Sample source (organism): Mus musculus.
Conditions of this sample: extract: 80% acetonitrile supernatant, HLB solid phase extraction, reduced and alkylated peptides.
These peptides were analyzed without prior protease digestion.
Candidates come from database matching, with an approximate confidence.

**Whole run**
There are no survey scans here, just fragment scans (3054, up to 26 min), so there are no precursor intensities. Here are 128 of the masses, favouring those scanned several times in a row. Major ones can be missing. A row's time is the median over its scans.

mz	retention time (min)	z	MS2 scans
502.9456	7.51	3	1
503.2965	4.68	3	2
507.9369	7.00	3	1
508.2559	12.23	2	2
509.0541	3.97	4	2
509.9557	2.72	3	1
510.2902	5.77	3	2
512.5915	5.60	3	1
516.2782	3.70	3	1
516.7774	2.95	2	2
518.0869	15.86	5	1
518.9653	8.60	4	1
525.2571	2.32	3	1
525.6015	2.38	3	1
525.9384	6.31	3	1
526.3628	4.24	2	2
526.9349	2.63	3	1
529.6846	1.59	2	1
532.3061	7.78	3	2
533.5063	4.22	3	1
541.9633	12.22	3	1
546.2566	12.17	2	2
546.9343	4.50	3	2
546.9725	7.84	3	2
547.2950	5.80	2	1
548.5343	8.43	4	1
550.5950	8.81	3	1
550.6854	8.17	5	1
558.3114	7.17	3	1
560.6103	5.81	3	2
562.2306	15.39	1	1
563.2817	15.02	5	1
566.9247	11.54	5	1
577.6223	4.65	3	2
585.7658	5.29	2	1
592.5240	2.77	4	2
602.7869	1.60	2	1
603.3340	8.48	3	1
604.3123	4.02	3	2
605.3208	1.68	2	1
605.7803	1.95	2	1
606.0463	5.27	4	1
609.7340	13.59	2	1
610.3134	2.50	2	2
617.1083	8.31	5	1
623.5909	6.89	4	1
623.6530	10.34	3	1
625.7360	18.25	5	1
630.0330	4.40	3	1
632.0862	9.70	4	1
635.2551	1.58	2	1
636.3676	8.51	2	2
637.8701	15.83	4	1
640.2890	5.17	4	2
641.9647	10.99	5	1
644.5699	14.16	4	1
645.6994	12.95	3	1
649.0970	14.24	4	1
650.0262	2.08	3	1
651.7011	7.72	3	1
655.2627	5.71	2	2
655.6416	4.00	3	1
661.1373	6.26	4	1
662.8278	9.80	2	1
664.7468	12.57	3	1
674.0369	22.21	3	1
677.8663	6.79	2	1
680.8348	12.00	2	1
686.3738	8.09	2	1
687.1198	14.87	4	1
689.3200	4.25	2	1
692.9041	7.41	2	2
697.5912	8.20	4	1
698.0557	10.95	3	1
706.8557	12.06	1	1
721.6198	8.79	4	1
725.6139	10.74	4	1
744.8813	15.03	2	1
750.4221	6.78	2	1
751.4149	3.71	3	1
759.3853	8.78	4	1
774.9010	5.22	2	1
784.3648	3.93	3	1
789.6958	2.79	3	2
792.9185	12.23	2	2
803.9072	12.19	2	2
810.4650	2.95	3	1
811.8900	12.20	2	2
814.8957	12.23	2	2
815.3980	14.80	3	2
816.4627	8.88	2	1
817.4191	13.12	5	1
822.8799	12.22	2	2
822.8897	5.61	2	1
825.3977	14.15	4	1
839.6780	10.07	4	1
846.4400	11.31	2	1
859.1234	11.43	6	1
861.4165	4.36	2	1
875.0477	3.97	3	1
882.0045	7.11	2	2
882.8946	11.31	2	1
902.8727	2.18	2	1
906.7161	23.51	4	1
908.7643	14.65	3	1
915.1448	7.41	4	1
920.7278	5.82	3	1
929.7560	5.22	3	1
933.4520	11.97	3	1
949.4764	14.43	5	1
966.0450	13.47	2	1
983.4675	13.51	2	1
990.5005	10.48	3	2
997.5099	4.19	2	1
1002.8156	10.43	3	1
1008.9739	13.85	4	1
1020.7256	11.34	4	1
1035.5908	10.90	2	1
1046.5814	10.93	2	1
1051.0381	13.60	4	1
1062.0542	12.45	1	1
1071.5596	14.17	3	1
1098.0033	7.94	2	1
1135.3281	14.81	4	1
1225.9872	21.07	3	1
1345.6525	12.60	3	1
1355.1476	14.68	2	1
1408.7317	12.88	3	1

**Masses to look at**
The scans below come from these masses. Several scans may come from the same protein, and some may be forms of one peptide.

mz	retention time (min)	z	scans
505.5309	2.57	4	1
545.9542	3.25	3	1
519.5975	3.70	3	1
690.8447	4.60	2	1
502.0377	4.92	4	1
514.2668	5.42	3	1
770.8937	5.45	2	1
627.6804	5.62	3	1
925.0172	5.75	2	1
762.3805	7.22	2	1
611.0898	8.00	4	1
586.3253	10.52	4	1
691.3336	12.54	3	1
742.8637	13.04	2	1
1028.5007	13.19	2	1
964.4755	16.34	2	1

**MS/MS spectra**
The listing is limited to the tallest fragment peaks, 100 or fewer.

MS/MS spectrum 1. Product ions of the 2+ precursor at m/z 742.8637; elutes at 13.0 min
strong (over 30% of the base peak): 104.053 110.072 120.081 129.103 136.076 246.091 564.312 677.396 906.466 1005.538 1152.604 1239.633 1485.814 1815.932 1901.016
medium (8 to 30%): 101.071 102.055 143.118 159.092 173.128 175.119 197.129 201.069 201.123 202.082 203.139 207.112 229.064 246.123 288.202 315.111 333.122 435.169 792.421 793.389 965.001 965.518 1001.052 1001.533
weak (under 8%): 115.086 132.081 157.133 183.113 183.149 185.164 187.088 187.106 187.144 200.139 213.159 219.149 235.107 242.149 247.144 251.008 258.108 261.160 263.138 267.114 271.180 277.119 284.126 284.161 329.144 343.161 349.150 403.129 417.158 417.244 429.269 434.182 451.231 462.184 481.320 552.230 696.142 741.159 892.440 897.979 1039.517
Matched peaks: y2 +RI at 288.202, y3 +E at 417.244, y4 +F at 564.312, y5 +I at 677.396, y6 +D at 792.421, y7 +N at 906.466, y8 +V at 1005.538, y9 +F at 1152.604, y10 +S at 1239.633, b2 +MN at 246.091, b3 +S at 333.122, b2-NH3 at 229.064, b3-H2O at 315.111, b4-H2O at 462.184, int(VND) at 329.144, int(NDI) at 343.161, int(NSF) at 349.150, imm. E at 102.055, imm. M at 104.053, imm. F at 120.081
Best hit: MNSFVNDIFERI [very strong]

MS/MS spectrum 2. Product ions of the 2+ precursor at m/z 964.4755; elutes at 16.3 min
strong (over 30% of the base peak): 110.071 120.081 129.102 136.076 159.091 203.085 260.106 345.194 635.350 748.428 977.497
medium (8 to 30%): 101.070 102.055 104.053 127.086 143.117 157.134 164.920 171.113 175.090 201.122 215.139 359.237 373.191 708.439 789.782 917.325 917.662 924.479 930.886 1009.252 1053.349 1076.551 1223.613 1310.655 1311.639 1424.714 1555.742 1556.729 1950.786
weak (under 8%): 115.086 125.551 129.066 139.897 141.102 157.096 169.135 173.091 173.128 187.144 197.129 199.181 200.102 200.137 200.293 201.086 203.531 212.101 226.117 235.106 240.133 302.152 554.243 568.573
Matched peaks: y3 +RIA at 359.237, y5 +FE at 635.350, y6 +I at 748.428, y8 +ND at 977.497, y9 +V at 1076.551, y10 +F at 1223.613, y11 +S at 1310.655, y12 +N at 1424.714, y13 +M at 1555.742, b2 +AM at 203.085, b3 +G at 260.106, b4 +I at 373.191, a2 at 175.090, a4 at 345.194, int(MGI) at 302.152, imm. E at 102.055, imm. M at 104.053, imm. F at 120.081
Best hit: AMGIMNSFVNDIFERIA [very strong]

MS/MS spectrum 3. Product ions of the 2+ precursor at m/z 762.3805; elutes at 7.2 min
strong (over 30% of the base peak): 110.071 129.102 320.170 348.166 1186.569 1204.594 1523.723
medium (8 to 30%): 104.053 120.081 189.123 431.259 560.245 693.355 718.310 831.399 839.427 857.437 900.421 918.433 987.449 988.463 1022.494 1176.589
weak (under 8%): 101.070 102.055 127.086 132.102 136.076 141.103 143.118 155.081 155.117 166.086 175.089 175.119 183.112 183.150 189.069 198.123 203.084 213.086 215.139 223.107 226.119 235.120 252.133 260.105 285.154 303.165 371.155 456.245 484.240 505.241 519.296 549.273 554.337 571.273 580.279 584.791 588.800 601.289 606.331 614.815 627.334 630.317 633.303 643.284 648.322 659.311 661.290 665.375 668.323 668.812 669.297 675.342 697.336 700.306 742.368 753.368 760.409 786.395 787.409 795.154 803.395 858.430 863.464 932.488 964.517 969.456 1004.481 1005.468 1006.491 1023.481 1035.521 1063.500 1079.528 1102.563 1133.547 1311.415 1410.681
Matched peaks: y1 +I at 132.102, y2 +G at 189.123, y3 +M at 320.170, y5 +KA at 519.296, y6 +S at 606.331, y7 +S at 693.355, y9 +GI at 863.464, y10 +T at 964.517, y11 +D at 1079.528, y12 +P at 1176.589, y12²⁺ at 588.800, b3 +(pyro)-QVH at 348.166, b5 +PD at 560.245, b6 +T at 661.290, b7 +G at 718.310, b8 +I at 831.399, b9 +S at 918.433, b10 +S at 1005.468, b11 +K at 1133.547, b12 +A at 1204.594, b13²⁺ +M at 668.323, y7-H2O at 675.342, y12-NH3²⁺ at 580.279, y13-H2O²⁺ at 648.322, b6-H2O at 643.284, b7-H2O at 700.306, b9-H2O at 900.421, b10-H2O at 987.449, b12-H2O at 1186.569, b13-H2O²⁺ at 659.311, a2 at 183.112, precursor-H2O²⁺ at 753.368, int(AM-CO) at 175.089, int(MG) at 189.069, int(AM) at 203.084, int(PD) at 213.086, int(HP) at 235.120, int(AMG) at 260.105, int(SSK-H2O) at 285.154, int(SSK) at 303.165, int(PDTG) at 371.155, int(PDTGI) at 484.240, int(PDTGIS) at 571.273, imm. Q at 101.070, imm. M at 104.053, imm. H at 110.071
Best hit: (pyro)-QVHPDTGISSKAMGI [very strong]

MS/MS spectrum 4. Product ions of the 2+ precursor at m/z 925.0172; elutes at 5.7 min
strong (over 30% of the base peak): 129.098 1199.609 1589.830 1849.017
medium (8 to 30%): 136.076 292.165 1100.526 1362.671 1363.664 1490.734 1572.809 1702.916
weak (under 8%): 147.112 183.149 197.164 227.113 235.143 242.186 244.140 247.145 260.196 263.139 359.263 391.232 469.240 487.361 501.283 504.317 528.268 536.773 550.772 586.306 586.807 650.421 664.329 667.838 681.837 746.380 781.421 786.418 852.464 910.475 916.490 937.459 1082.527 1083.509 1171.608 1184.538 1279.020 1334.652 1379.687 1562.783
Matched peaks: y1 +K at 147.112, y2 +L at 260.196, y3 +V at 359.263, y4 +K at 487.361, y5 +Y at 650.421, b2 +SR at 244.140, b4 +KE at 501.283, b8 at 937.459, b8²⁺ at 469.240, b9 +Y at 1100.526, b9²⁺ at 550.772, b10 +V at 1199.609, b11 +Y at 1362.671, b11²⁺ at 681.837, b13 +KV at 1589.830, b14 +L at 1702.916, y2-H2O at 242.186, b2-NH3 at 227.113, b9-H2O at 1082.527, b9-NH3 at 1083.509, b13-NH3 at 1572.809, b13-H2O²⁺ at 786.418, a10 at 1171.608, precursor-NH3²⁺ at 916.490, precursor at 1849.017, int(VY-CO) at 235.143, int(VY) at 263.139, int(YK) at 292.165, int(VYK) at 391.232, int(YKVL) at 504.317, imm. Y at 136.076, b11 iso1 at 1363.664
Best hit: SRKESYSVYVYKVLK [very strong]

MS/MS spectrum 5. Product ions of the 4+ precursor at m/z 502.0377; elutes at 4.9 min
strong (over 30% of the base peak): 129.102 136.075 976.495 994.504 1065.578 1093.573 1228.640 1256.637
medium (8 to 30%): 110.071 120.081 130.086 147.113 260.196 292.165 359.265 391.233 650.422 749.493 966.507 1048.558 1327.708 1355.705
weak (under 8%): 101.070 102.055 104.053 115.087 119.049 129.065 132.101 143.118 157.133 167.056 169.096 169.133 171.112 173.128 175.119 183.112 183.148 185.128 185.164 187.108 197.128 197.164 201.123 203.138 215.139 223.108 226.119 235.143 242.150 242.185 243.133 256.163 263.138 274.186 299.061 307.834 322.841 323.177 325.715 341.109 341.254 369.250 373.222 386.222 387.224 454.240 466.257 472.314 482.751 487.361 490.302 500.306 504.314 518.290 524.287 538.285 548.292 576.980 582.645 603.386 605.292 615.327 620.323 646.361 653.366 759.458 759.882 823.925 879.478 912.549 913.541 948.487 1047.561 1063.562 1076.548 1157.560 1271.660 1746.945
Relative to scan 4, this peptide measures about 156.10 Da heavier. Shared peaks include that scan's y1, y2, y3, y4 and y5. Shifted by that mass, divided by the ion's charge: that scan's b8 to 1093.573 (b9 here), b9 to 1256.637 (b10 here), b10 to 1355.705 (b11 here), b11²⁺ to 759.882 (b12²⁺ here).
Matched peaks: y1 +K at 147.113, y2 +L at 260.196, y3 +V at 359.265, y4 +K at 487.361, y5 +Y at 650.422, y5²⁺ at 325.715, y6 +V at 749.493, y7 +Y at 912.549, b7²⁺ at 454.240, b8 +S at 994.504, b9 +V at 1093.573, b10 +Y at 1256.637, b11 +V at 1355.705, b12²⁺ +Y at 759.882, b14³⁺ +KV at 582.645, y1-H2O at 129.102, y1-NH3 at 130.086, y2-H2O at 242.185, y3-H2O at 341.254, b8-H2O at 976.495, b9-NH3 at 1076.548, b9-H2O²⁺ at 538.285, a8 at 966.507, a9 at 1065.578, a10 at 1228.640, a11 at 1327.708, int(SV-H2O) at 169.096, int(SV) at 187.108, int(VY-CO) at 235.143, int(VY) at 263.138, int(YK) at 292.165, int(VYK) at 391.233, int(VYKV) at 490.302, int(YKVL) at 504.314, imm. E at 102.055, imm. Y at 136.075
Best hit: RSRKESYSVYVYKVLK [very strong]

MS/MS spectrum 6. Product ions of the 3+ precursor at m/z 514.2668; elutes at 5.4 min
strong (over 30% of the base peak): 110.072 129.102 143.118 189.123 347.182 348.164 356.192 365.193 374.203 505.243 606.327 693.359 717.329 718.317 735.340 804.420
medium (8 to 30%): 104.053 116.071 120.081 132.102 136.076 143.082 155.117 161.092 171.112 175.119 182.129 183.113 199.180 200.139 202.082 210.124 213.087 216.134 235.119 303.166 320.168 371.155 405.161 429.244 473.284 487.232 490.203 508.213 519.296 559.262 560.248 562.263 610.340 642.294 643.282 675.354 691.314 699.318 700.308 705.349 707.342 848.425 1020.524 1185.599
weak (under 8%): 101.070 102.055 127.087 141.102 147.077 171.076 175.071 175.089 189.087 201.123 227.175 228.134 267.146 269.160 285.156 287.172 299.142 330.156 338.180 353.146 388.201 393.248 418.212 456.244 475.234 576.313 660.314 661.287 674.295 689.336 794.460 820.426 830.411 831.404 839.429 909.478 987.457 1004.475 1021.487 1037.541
Relative to scan 3, this peptide measures about 17.03 Da heavier. The peaks in common include scan 3's y1, y2, y5, y6 and y7. Shifted by that mass: scan 3's b3 to 365.193, b7 to 735.340, b8 to 848.425.
Matched peaks: y1 +I at 132.102, y2 +G at 189.123, y5 +KAM at 519.296, y6 +S at 606.327, y7 +S at 693.359, y7²⁺ at 347.182, b2 +QV at 228.134, b3 +H at 365.193, b7 at 735.340, b8 +I at 848.425, b14²⁺ at 705.349, y2-H2O at 171.112, y7-H2O at 675.354, y7-H2O²⁺ at 338.180, b2-H2O at 210.124, b3-NH3 at 348.164, b5-H2O at 559.262, b5-NH3 at 560.248, b6-H2O at 660.314, b6-NH3 at 661.287, b7-H2O at 717.329, b7-NH3 at 718.317, b8-H2O at 830.411, b8-NH3 at 831.404, b10-H2O at 1004.475, a1 at 101.070, a2 at 200.139, a7 at 707.342, a8 at 820.426, int(SS-CO) at 147.077, int(SS) at 175.071, int(IS-H2O) at 183.113, int(IS) at 201.123, int(PD) at 213.087, int(SK) at 216.134, int(HP) at 235.119, int(SKA-H2O) at 269.160, int(SSK-H2O) at 285.156, int(SKA) at 287.172, int(SSK) at 303.166, int(PDTG) at 371.155, int(SSKA) at 374.203, int(KAMG) at 388.201, int(SKAM) at 418.212, imm. M at 104.053, imm. H at 110.072
Best hit: QVHPDTGISSKAMGI [very strong]

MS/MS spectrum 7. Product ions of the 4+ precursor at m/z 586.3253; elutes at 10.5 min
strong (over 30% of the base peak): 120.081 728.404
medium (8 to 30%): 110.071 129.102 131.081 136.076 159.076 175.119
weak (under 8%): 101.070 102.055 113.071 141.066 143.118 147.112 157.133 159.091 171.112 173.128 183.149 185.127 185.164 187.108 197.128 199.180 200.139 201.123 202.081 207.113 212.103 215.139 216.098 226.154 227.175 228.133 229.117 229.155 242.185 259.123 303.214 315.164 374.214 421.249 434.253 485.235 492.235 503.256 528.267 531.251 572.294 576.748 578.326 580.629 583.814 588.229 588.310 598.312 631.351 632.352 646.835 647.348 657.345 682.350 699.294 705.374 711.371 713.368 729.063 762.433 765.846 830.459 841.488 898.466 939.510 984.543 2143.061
Matched peaks: y1 +R at 175.119, y3 +QA at 374.214, y4 +E at 503.256, y5 +K at 631.351, y6 +P at 728.404, y7 +I at 841.488, y7²⁺ at 421.249, y10²⁺ +SNL at 578.326, b2 +AS at 159.076, y6-NH3 at 711.371, b2-H2O at 141.066, b3-H2O at 212.103, a2 at 131.081, int(LS-CO) at 173.128, int(LI-CO) at 199.180, int(NL-CO) at 200.139, int(LS) at 201.123, int(SN) at 202.081, int(TN) at 216.098, int(PK) at 226.154, int(LI) at 227.175, int(NL) at 228.133, int(LK) at 242.185, int(LSN) at 315.164, imm. Q at 101.070, imm. E at 102.055
Best hit: ASASSTNLKDVLSNLIPKEQAR [strong]

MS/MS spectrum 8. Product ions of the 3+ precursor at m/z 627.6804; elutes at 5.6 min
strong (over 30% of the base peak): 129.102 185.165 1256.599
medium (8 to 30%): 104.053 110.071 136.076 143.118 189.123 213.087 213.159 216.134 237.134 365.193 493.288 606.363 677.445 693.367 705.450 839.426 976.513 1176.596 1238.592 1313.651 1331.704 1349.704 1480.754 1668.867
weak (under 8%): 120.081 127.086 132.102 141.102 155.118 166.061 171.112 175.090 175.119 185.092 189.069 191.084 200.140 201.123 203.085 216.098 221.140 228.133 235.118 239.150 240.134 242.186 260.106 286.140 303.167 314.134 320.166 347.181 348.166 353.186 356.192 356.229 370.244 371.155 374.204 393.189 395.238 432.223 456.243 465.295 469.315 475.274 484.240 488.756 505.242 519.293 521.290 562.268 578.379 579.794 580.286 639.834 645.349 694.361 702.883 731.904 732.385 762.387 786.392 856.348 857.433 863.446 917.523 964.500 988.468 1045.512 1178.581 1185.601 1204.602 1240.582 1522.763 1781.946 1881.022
Relative to scan 6, this peptide measures about 340.24 Da heavier. Recurring here: scan 6's y1, y2, y5, y7 and y7²⁺. Moved by the same mass: scan 6's b3 to 705.450 (b6 here).
Matched peaks: y1 +I at 132.102, y2 +G at 189.123, y3 +M at 320.166, y5 +KA at 519.293, y7 +SS at 693.367, y7²⁺ at 347.181, y10 +TGI at 964.500, y12 +PD at 1176.596, y13 +H at 1313.651, y16 +KQV at 1668.867, y17 +L at 1781.946, b2 +VL at 213.159, b4 +KQ at 469.315, b6 +VH at 705.450, b8 +PD at 917.523, y2-H2O at 171.112, y12-H2O²⁺ at 579.794, y12-NH3²⁺ at 580.286, y15-H2O at 1522.763, y15-NH3²⁺ at 762.387, a2 at 185.165, a6 at 677.445, precursor at 1881.022, int(AMG) at 260.106, int(SSK) at 303.167, int(PDT) at 314.134, int(KQV) at 356.229, int(QVH) at 365.193, int(LKQ) at 370.244, int(PDTG) at 371.155, int(SSKA) at 374.204, int(PDTGI) at 484.240, int(KQVH) at 493.288, imm. M at 104.053, imm. H at 110.071
Best hit: VLKQVHPDTGISSKAMGI [very strong]

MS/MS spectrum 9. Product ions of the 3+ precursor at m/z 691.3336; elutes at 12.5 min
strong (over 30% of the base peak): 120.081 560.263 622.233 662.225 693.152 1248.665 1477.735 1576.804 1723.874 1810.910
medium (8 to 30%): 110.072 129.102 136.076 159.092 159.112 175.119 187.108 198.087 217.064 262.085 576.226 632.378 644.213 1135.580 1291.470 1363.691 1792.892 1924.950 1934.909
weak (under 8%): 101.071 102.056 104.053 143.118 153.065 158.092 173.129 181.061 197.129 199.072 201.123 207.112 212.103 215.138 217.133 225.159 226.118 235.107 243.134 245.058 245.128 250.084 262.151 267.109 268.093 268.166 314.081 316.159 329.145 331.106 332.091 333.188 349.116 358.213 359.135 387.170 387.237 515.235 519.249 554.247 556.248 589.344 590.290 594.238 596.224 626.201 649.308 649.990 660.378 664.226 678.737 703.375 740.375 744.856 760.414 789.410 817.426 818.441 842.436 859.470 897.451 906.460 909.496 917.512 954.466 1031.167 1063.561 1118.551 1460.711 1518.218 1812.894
Matched peaks: y1 +R at 175.119, y2 +S at 262.151, y3 +A at 333.188, y5 +GE at 519.249, y6 +A at 590.290, y7 +I at 703.375, y8 +R at 859.470, y10 +FE at 1135.580, y11 +I at 1248.665, y12 +D at 1363.691, y13 +N at 1477.735, y14 +V at 1576.804, y15 +F at 1723.874, y16 +S at 1810.910, y17 +N at 1924.950, b2 +M(ox)N at 262.085, b3 +S at 349.116, y1-NH3 at 158.092, y2-NH3 at 245.128, y3-NH3 at 316.159, y8-NH3 at 842.436, y10-NH3 at 1118.551, y13-NH3 at 1460.711, y16-H2O at 1792.892, y16-NH3²⁺ at 897.451, y17-NH3²⁺ at 954.466, b2-CH4SO at 198.087, b2-NH3 at 245.058, b3-H2O at 331.106, b3-NH3 at 332.091, int(SF-CO) at 207.112, int(SF) at 235.107, int(VND) at 329.145, imm. E at 102.056, imm. M at 104.053, imm. F at 120.081
Best hit: M(ox)NSFVNDIFERIAGEASR [very strong]

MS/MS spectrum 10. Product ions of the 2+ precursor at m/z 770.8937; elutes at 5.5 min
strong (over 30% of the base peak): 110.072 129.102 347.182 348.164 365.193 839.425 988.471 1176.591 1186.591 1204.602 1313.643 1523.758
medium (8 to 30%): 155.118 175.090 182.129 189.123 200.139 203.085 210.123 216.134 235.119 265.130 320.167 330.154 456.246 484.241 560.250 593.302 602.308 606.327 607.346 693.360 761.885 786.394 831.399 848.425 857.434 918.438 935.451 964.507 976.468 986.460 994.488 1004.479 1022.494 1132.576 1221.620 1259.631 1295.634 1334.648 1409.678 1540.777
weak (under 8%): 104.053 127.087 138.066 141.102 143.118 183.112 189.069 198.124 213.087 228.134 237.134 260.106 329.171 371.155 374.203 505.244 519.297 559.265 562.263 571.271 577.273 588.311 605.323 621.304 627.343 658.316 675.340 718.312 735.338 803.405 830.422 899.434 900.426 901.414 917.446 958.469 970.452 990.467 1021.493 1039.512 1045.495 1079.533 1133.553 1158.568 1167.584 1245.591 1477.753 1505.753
The same neutral mass as scan 6, at another charge and at about the same time. Recurring here: scan 6's b3, b7, b8, y2, y5, y6, y7 and y7²⁺.
Matched peaks: y2 +GI at 189.123, y3 +M at 320.167, y5 +KA at 519.297, y6 +S at 606.327, y7 +S at 693.360, y7²⁺ at 347.182, y10 +TGI at 964.507, y11 +D at 1079.533, y12 +P at 1176.591, y13 +H at 1313.643, b2 +QV at 228.134, b3 +H at 365.193, b5 +PD at 577.273, b7 +TG at 735.338, b8 +I at 848.425, b9 +S at 935.451, b10 +S at 1022.494, b12 +KA at 1221.620, b14 +MG at 1409.678, y6-H2O at 588.311, y7-H2O at 675.340, y12-H2O at 1158.568, y13-H2O at 1295.634, b2-H2O at 210.123, b3-NH3 at 348.164, b5-H2O at 559.265, b5-NH3 at 560.250, b7-NH3 at 718.312, b8-H2O at 830.422, b8-NH3 at 831.399, b9-H2O at 917.446, b9-NH3 at 918.438, b10-H2O at 1004.479, b11-H2O at 1132.576, b11-NH3 at 1133.553, b12-NH3 at 1204.602, b12-H2O²⁺ at 602.308, b13-H2O at 1334.648, a2 at 200.139, a10 at 994.488, precursor-H2O²⁺ at 761.885, precursor at 1540.777, int(AM-CO) at 175.090, int(MG) at 189.069, int(SK-H2O) at 198.124, int(AM) at 203.085, int(PD) at 213.087, int(SK) at 216.134, int(HP) at 235.119, int(VH) at 237.134, int(AMG) at 260.106, int(PDTG) at 371.155, int(SSKA) at 374.203, int(PDTGI) at 484.241, int(PDTGIS) at 571.271, imm. M at 104.053, imm. H at 110.072
Best hit: QVHPDTGISSKAMGI [very strong]

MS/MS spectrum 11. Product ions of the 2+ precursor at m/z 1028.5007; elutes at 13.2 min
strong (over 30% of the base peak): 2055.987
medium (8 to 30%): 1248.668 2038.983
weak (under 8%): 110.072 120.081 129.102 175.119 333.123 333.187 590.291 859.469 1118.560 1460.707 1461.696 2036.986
Compared with scan 9, this peptide measures about 15.99 Da lighter. The peaks in common include that scan's y1, y3, y6, y8 and y11. Shifted by that mass: scan 9's b3 to 333.123.
Matched peaks: y1 +R at 175.119, y3 +AS at 333.187, y6 +AGE at 590.291, y8 +RI at 859.469, y11 +IFE at 1248.668, b3 +MNS at 333.123, y10-NH3 at 1118.560, y13-NH3 at 1460.707, precursor at 2055.987, imm. F at 120.081
Best hit: MNSFVNDIFERIAGEASR [strong]

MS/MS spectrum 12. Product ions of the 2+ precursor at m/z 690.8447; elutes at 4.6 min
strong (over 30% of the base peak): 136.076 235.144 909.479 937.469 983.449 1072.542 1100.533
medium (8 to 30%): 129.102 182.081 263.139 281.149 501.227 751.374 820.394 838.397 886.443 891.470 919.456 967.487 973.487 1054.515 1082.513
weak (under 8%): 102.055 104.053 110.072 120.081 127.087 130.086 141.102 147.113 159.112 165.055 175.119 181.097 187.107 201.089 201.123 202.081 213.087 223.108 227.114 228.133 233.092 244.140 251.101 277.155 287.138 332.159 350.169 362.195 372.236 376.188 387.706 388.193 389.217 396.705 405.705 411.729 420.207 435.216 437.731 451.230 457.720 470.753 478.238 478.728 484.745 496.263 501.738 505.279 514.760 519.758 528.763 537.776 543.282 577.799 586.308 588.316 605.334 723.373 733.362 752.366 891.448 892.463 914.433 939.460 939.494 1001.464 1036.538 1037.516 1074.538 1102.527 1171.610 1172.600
Against scan 4, this peptide measures about 468.35 Da lighter. The peaks in common include scan 4's b2, b8 and b9. Shifted by that mass: scan 4's y5 to 182.081 (y1 here).
Matched peaks: y1 +Y at 182.081, y2 +V at 281.149, y4 +VY at 543.282, b2 +SR at 244.140, b3 +K at 372.236, b5 +ES at 588.316, b6 +Y at 751.374, b6²⁺ at 376.188, b7 +S at 838.397, b8 +V at 937.469, b9 +Y at 1100.533, y2-H2O at 263.139, b2-NH3 at 227.114, b6-H2O at 733.362, b7-H2O at 820.394, b8-H2O at 919.456, b9-H2O at 1082.513, a6 at 723.373, a8 at 909.479, a9 at 1072.542, int(YSV-H2O) at 332.159, int(YSV) at 350.169, imm. E at 102.055, imm. Y at 136.076
Best hit: SRKESYSVYVY [strong]

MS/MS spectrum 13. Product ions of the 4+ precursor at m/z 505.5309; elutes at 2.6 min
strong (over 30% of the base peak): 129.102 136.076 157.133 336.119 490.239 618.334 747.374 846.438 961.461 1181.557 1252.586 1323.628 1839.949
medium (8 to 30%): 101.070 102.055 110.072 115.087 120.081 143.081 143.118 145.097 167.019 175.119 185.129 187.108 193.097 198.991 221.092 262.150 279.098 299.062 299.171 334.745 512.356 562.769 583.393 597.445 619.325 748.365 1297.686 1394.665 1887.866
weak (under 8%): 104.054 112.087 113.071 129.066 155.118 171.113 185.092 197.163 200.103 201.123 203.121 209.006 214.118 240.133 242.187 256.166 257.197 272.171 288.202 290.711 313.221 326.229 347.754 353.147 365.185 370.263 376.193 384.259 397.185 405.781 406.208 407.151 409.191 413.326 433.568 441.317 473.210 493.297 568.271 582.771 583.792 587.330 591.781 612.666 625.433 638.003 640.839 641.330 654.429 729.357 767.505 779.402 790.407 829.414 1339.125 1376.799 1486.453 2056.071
Matched peaks: y1 +R at 175.119, y2 +S at 262.150, y3 +N at 376.193, y4 +N at 490.239, y5 +K at 618.334, y6 +E at 747.374, y7 +V at 846.438, y8 +D at 961.461, y9²⁺ +Y at 562.769, y10 +G at 1181.557, y11 +A at 1252.586, y12 +A at 1323.628, y13 +A at 1394.665, b2 +AL at 185.129, b3 +K at 313.221, b4 +K at 441.317, b5 +A at 512.356, b6 +L at 625.433, b8 +AA at 767.505, b8²⁺ at 384.259, b12²⁺ at 587.330, y4-NH3 at 473.210, y6-H2O at 729.357, y6-H2O²⁺ at 365.185, y7-NH3 at 829.414, y10-NH3²⁺ at 582.771, a2 at 157.133, a4 at 413.326, a6 at 597.445, int(AG-CO) at 101.070, int(AA-CO) at 115.087, int(AG) at 129.066, int(AA) at 143.081, int(GY-CO) at 193.097, int(AAG) at 200.103, int(AAA) at 214.118, int(GY) at 221.092, int(LK) at 242.187, int(ALA) at 256.166, int(KK) at 257.197, int(YD) at 279.098, int(GYD) at 336.119, imm. E at 102.055, imm. R-NH3 at 112.087, imm. Y at 136.076
Best hit: ALKKALAAAGYDVEKNNSR [very strong]

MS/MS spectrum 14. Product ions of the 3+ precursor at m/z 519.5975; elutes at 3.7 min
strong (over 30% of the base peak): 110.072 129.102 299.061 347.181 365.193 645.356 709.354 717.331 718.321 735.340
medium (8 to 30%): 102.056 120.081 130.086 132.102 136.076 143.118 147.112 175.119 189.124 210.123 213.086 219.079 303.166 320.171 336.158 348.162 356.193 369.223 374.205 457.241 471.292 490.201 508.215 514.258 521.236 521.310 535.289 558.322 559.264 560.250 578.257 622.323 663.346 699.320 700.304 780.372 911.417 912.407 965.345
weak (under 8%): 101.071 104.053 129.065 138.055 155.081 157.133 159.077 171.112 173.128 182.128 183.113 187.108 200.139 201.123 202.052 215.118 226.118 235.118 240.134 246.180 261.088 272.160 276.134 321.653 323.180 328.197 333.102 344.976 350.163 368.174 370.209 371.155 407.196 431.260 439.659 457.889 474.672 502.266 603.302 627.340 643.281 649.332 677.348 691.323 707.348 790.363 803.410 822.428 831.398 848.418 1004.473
Compared with scan 6, this peptide measures about 15.99 Da heavier. Recurring here: that scan's b3, b7, b8, y1 and y2. Shifted by that mass: that scan's y5 to 535.289, y6 to 622.323, y7 to 709.354.
Matched peaks: y1 +I at 132.102, y2 +G at 189.124, y3 +M(ox) at 336.158, y4 +A at 407.196, y5 +K at 535.289, y6 +S at 622.323, y7 +S at 709.354, b3 +QVH at 365.193, b7 at 735.340, b7²⁺ at 368.174, b8 +I at 848.418, y2-H2O at 171.112, y3-CH4SO at 272.160, y5-CH4SO at 471.292, y6-CH4SO at 558.322, y7-CH4SO at 645.356, b2-H2O at 210.123, b3-H2O at 347.181, b3-NH3 at 348.162, b5-H2O at 559.264, b5-NH3 at 560.250, b7-H2O at 717.331, b7-NH3 at 718.321, b8-NH3 at 831.398, b10-H2O at 1004.473, a1 at 101.071, a2 at 200.139, a7 at 707.348, int(TG) at 159.077, int(IS-CO) at 173.128, int(IS-H2O) at 183.113, int(IS) at 201.123, int(PD) at 213.086, int(AM(ox)) at 219.079, int(HP) at 235.118, int(SSK) at 303.166, int(PDTG) at 371.155, int(SSKA) at 374.205, imm. M at 104.053, imm. H at 110.072
Best hit: QVHPDTGISSKAM(ox)GI [very strong]

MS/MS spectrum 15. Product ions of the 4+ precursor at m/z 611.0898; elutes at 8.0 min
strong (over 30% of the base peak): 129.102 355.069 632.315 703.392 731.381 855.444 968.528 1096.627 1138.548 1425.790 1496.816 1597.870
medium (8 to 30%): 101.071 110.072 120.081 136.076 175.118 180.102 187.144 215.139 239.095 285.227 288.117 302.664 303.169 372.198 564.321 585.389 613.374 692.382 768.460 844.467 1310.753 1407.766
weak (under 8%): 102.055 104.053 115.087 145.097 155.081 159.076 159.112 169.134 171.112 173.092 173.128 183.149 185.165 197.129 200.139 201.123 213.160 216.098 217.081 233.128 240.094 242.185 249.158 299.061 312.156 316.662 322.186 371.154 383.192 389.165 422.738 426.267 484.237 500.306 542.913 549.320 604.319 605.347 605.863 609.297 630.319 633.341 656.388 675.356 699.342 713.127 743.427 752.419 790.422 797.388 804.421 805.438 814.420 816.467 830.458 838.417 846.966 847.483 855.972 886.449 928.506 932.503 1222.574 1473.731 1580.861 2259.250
Matched peaks: y1 +R at 175.118, y2 +F at 322.186, y4 +NK at 564.321, y5 +Q at 692.382, y6 +Y at 855.444, y7 +L at 968.528, y8 +K at 1096.627, y10 +TL at 1310.753, y11 +D at 1425.790, y12 +A at 1496.816, y13 +T at 1597.870, y14²⁺ +L at 855.972, b2 +SQ at 216.098, b3 +R at 372.198, b5 +PY at 632.315, b5²⁺ at 316.662, b6 +V at 731.381, b7 +L at 844.467, b7²⁺ at 422.738, y5-NH3 at 675.356, y6-NH3 at 838.417, y11-H2O at 1407.766, y13-H2O²⁺ at 790.422, y14-H2O²⁺ at 846.966, a5 at 604.319, a7 at 816.467, int(TA-CO) at 145.097, int(TA-H2O) at 155.081, int(TA) at 173.092, int(VL-CO) at 185.165, int(LT-CO) at 187.144, int(LT-H2O) at 197.129, int(VL) at 213.160, int(LT) at 215.139, int(DT) at 217.081, int(LK) at 242.185, int(TAD) at 288.117, int(TADT) at 389.165, imm. Q at 101.071, imm. F at 120.081, imm. Y at 136.076
Best hit: SQRPYVLTADTLKLYQNKFR [very strong]

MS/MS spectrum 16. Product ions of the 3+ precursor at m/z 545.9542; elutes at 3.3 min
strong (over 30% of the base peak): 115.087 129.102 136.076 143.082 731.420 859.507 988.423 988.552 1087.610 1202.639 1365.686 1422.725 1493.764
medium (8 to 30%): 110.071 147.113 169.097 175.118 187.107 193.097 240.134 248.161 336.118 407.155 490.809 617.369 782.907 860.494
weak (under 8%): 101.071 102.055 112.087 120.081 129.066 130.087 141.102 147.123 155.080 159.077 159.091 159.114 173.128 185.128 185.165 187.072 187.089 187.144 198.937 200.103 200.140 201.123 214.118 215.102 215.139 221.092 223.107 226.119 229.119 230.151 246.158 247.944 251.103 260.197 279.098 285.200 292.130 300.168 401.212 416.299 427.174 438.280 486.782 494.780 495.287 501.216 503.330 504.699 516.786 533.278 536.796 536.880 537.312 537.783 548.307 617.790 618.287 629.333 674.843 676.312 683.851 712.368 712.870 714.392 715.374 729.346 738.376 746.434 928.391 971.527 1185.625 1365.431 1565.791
Matched peaks: y1 +K at 147.113, y2 +I at 260.197, y3 +R at 416.299, y4 +S at 503.330, y5 +N at 617.369, y6 +N at 731.420, y7 +K at 859.507, y8 +E at 988.552, y8²⁺ at 494.780, y9 +V at 1087.610, y10 +D at 1202.639, y12 +GY at 1422.725, y13 +A at 1493.764, y14²⁺ +A at 782.907, b2 +AA at 143.082, b3 +A at 214.118, y1-H2O at 129.102, y1-NH3 at 130.087, y3-NH3²⁺ at 200.140, y6-NH3 at 714.392, y8-NH3 at 971.527, y10-NH3 at 1185.625, y11-NH3²⁺ at 674.843, y13-H2O²⁺ at 738.376, a2 at 115.087, int(AG-CO) at 101.071, int(AG) at 129.066, int(DV-CO) at 187.107, int(GY-CO) at 193.097, int(AAG) at 200.103, int(VE-CO) at 201.123, int(DV) at 215.102, int(GY) at 221.092, int(VE) at 229.119, int(YD-CO) at 251.103, int(YD) at 279.098, int(AGY) at 292.130, int(GYD) at 336.118, int(AGYD) at 407.155, imm. E at 102.055, imm. R-NH3 at 112.087, imm. Y at 136.076
Best hit: AAAGYDVEKNNSRIK [very strong]

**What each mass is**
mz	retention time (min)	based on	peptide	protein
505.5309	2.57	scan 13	ALKKALAAAGYDVEKNNSR	H1-4 (or a close relative)
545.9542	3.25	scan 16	AAAGYDVEKNNSRIK	H1-4 (or a close relative)
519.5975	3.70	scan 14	QVHPDTGISSKAM(ox)GI	H2bc4 (or a close relative)
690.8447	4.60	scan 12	SRKESYSVYVY	H2bc4 (or a close relative)
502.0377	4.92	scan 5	RSRKESYSVYVYKVLK	H2bc4 (or a close relative)
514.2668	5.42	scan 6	QVHPDTGISSKAMGI	H2bc4 (or a close relative)
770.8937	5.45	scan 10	QVHPDTGISSKAMGI	H2bc4 (or a close relative)
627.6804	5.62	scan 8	VLKQVHPDTGISSKAMGI	H2bc4 (or a close relative)
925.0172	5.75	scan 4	SRKESYSVYVYKVLK	H2bc4 (or a close relative)
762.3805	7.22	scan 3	(pyro)-QVHPDTGISSKAMGI	H2bc4 (or a close relative)
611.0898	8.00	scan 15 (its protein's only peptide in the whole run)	SQRPYVLTADTLKLYQNKFR	Col6a3 (rests on one peptide)
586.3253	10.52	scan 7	ASASSTNLKDVLSNLIPKEQAR	Cs
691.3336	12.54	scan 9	M(ox)NSFVNDIFERIAGEASR	H2bc4 (or a close relative)
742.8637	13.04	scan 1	MNSFVNDIFERI	H2bc4 (or a close relative)
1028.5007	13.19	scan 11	MNSFVNDIFERIAGEASR	H2bc4 (or a close relative)
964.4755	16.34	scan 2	AMGIMNSFVNDIFERIA	H2bc4 (or a close relative)

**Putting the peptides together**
- Scans 1, 2, 3, 4, 5, 6, 8, 9, 10, 11, 12 and 14: 8 peptides of Histone H2B type 1-C/E/G (H2bc4, Q6ZWY9). These scans cover residues 32-80 of its 126 residues. Each could also come from a close relative.
- Scans 13 and 16: 2 peptides of Histone H1.4 (H1-4, P43274). These scans cover residues 61-81 of its 219 residues. Each could also come from a close relative.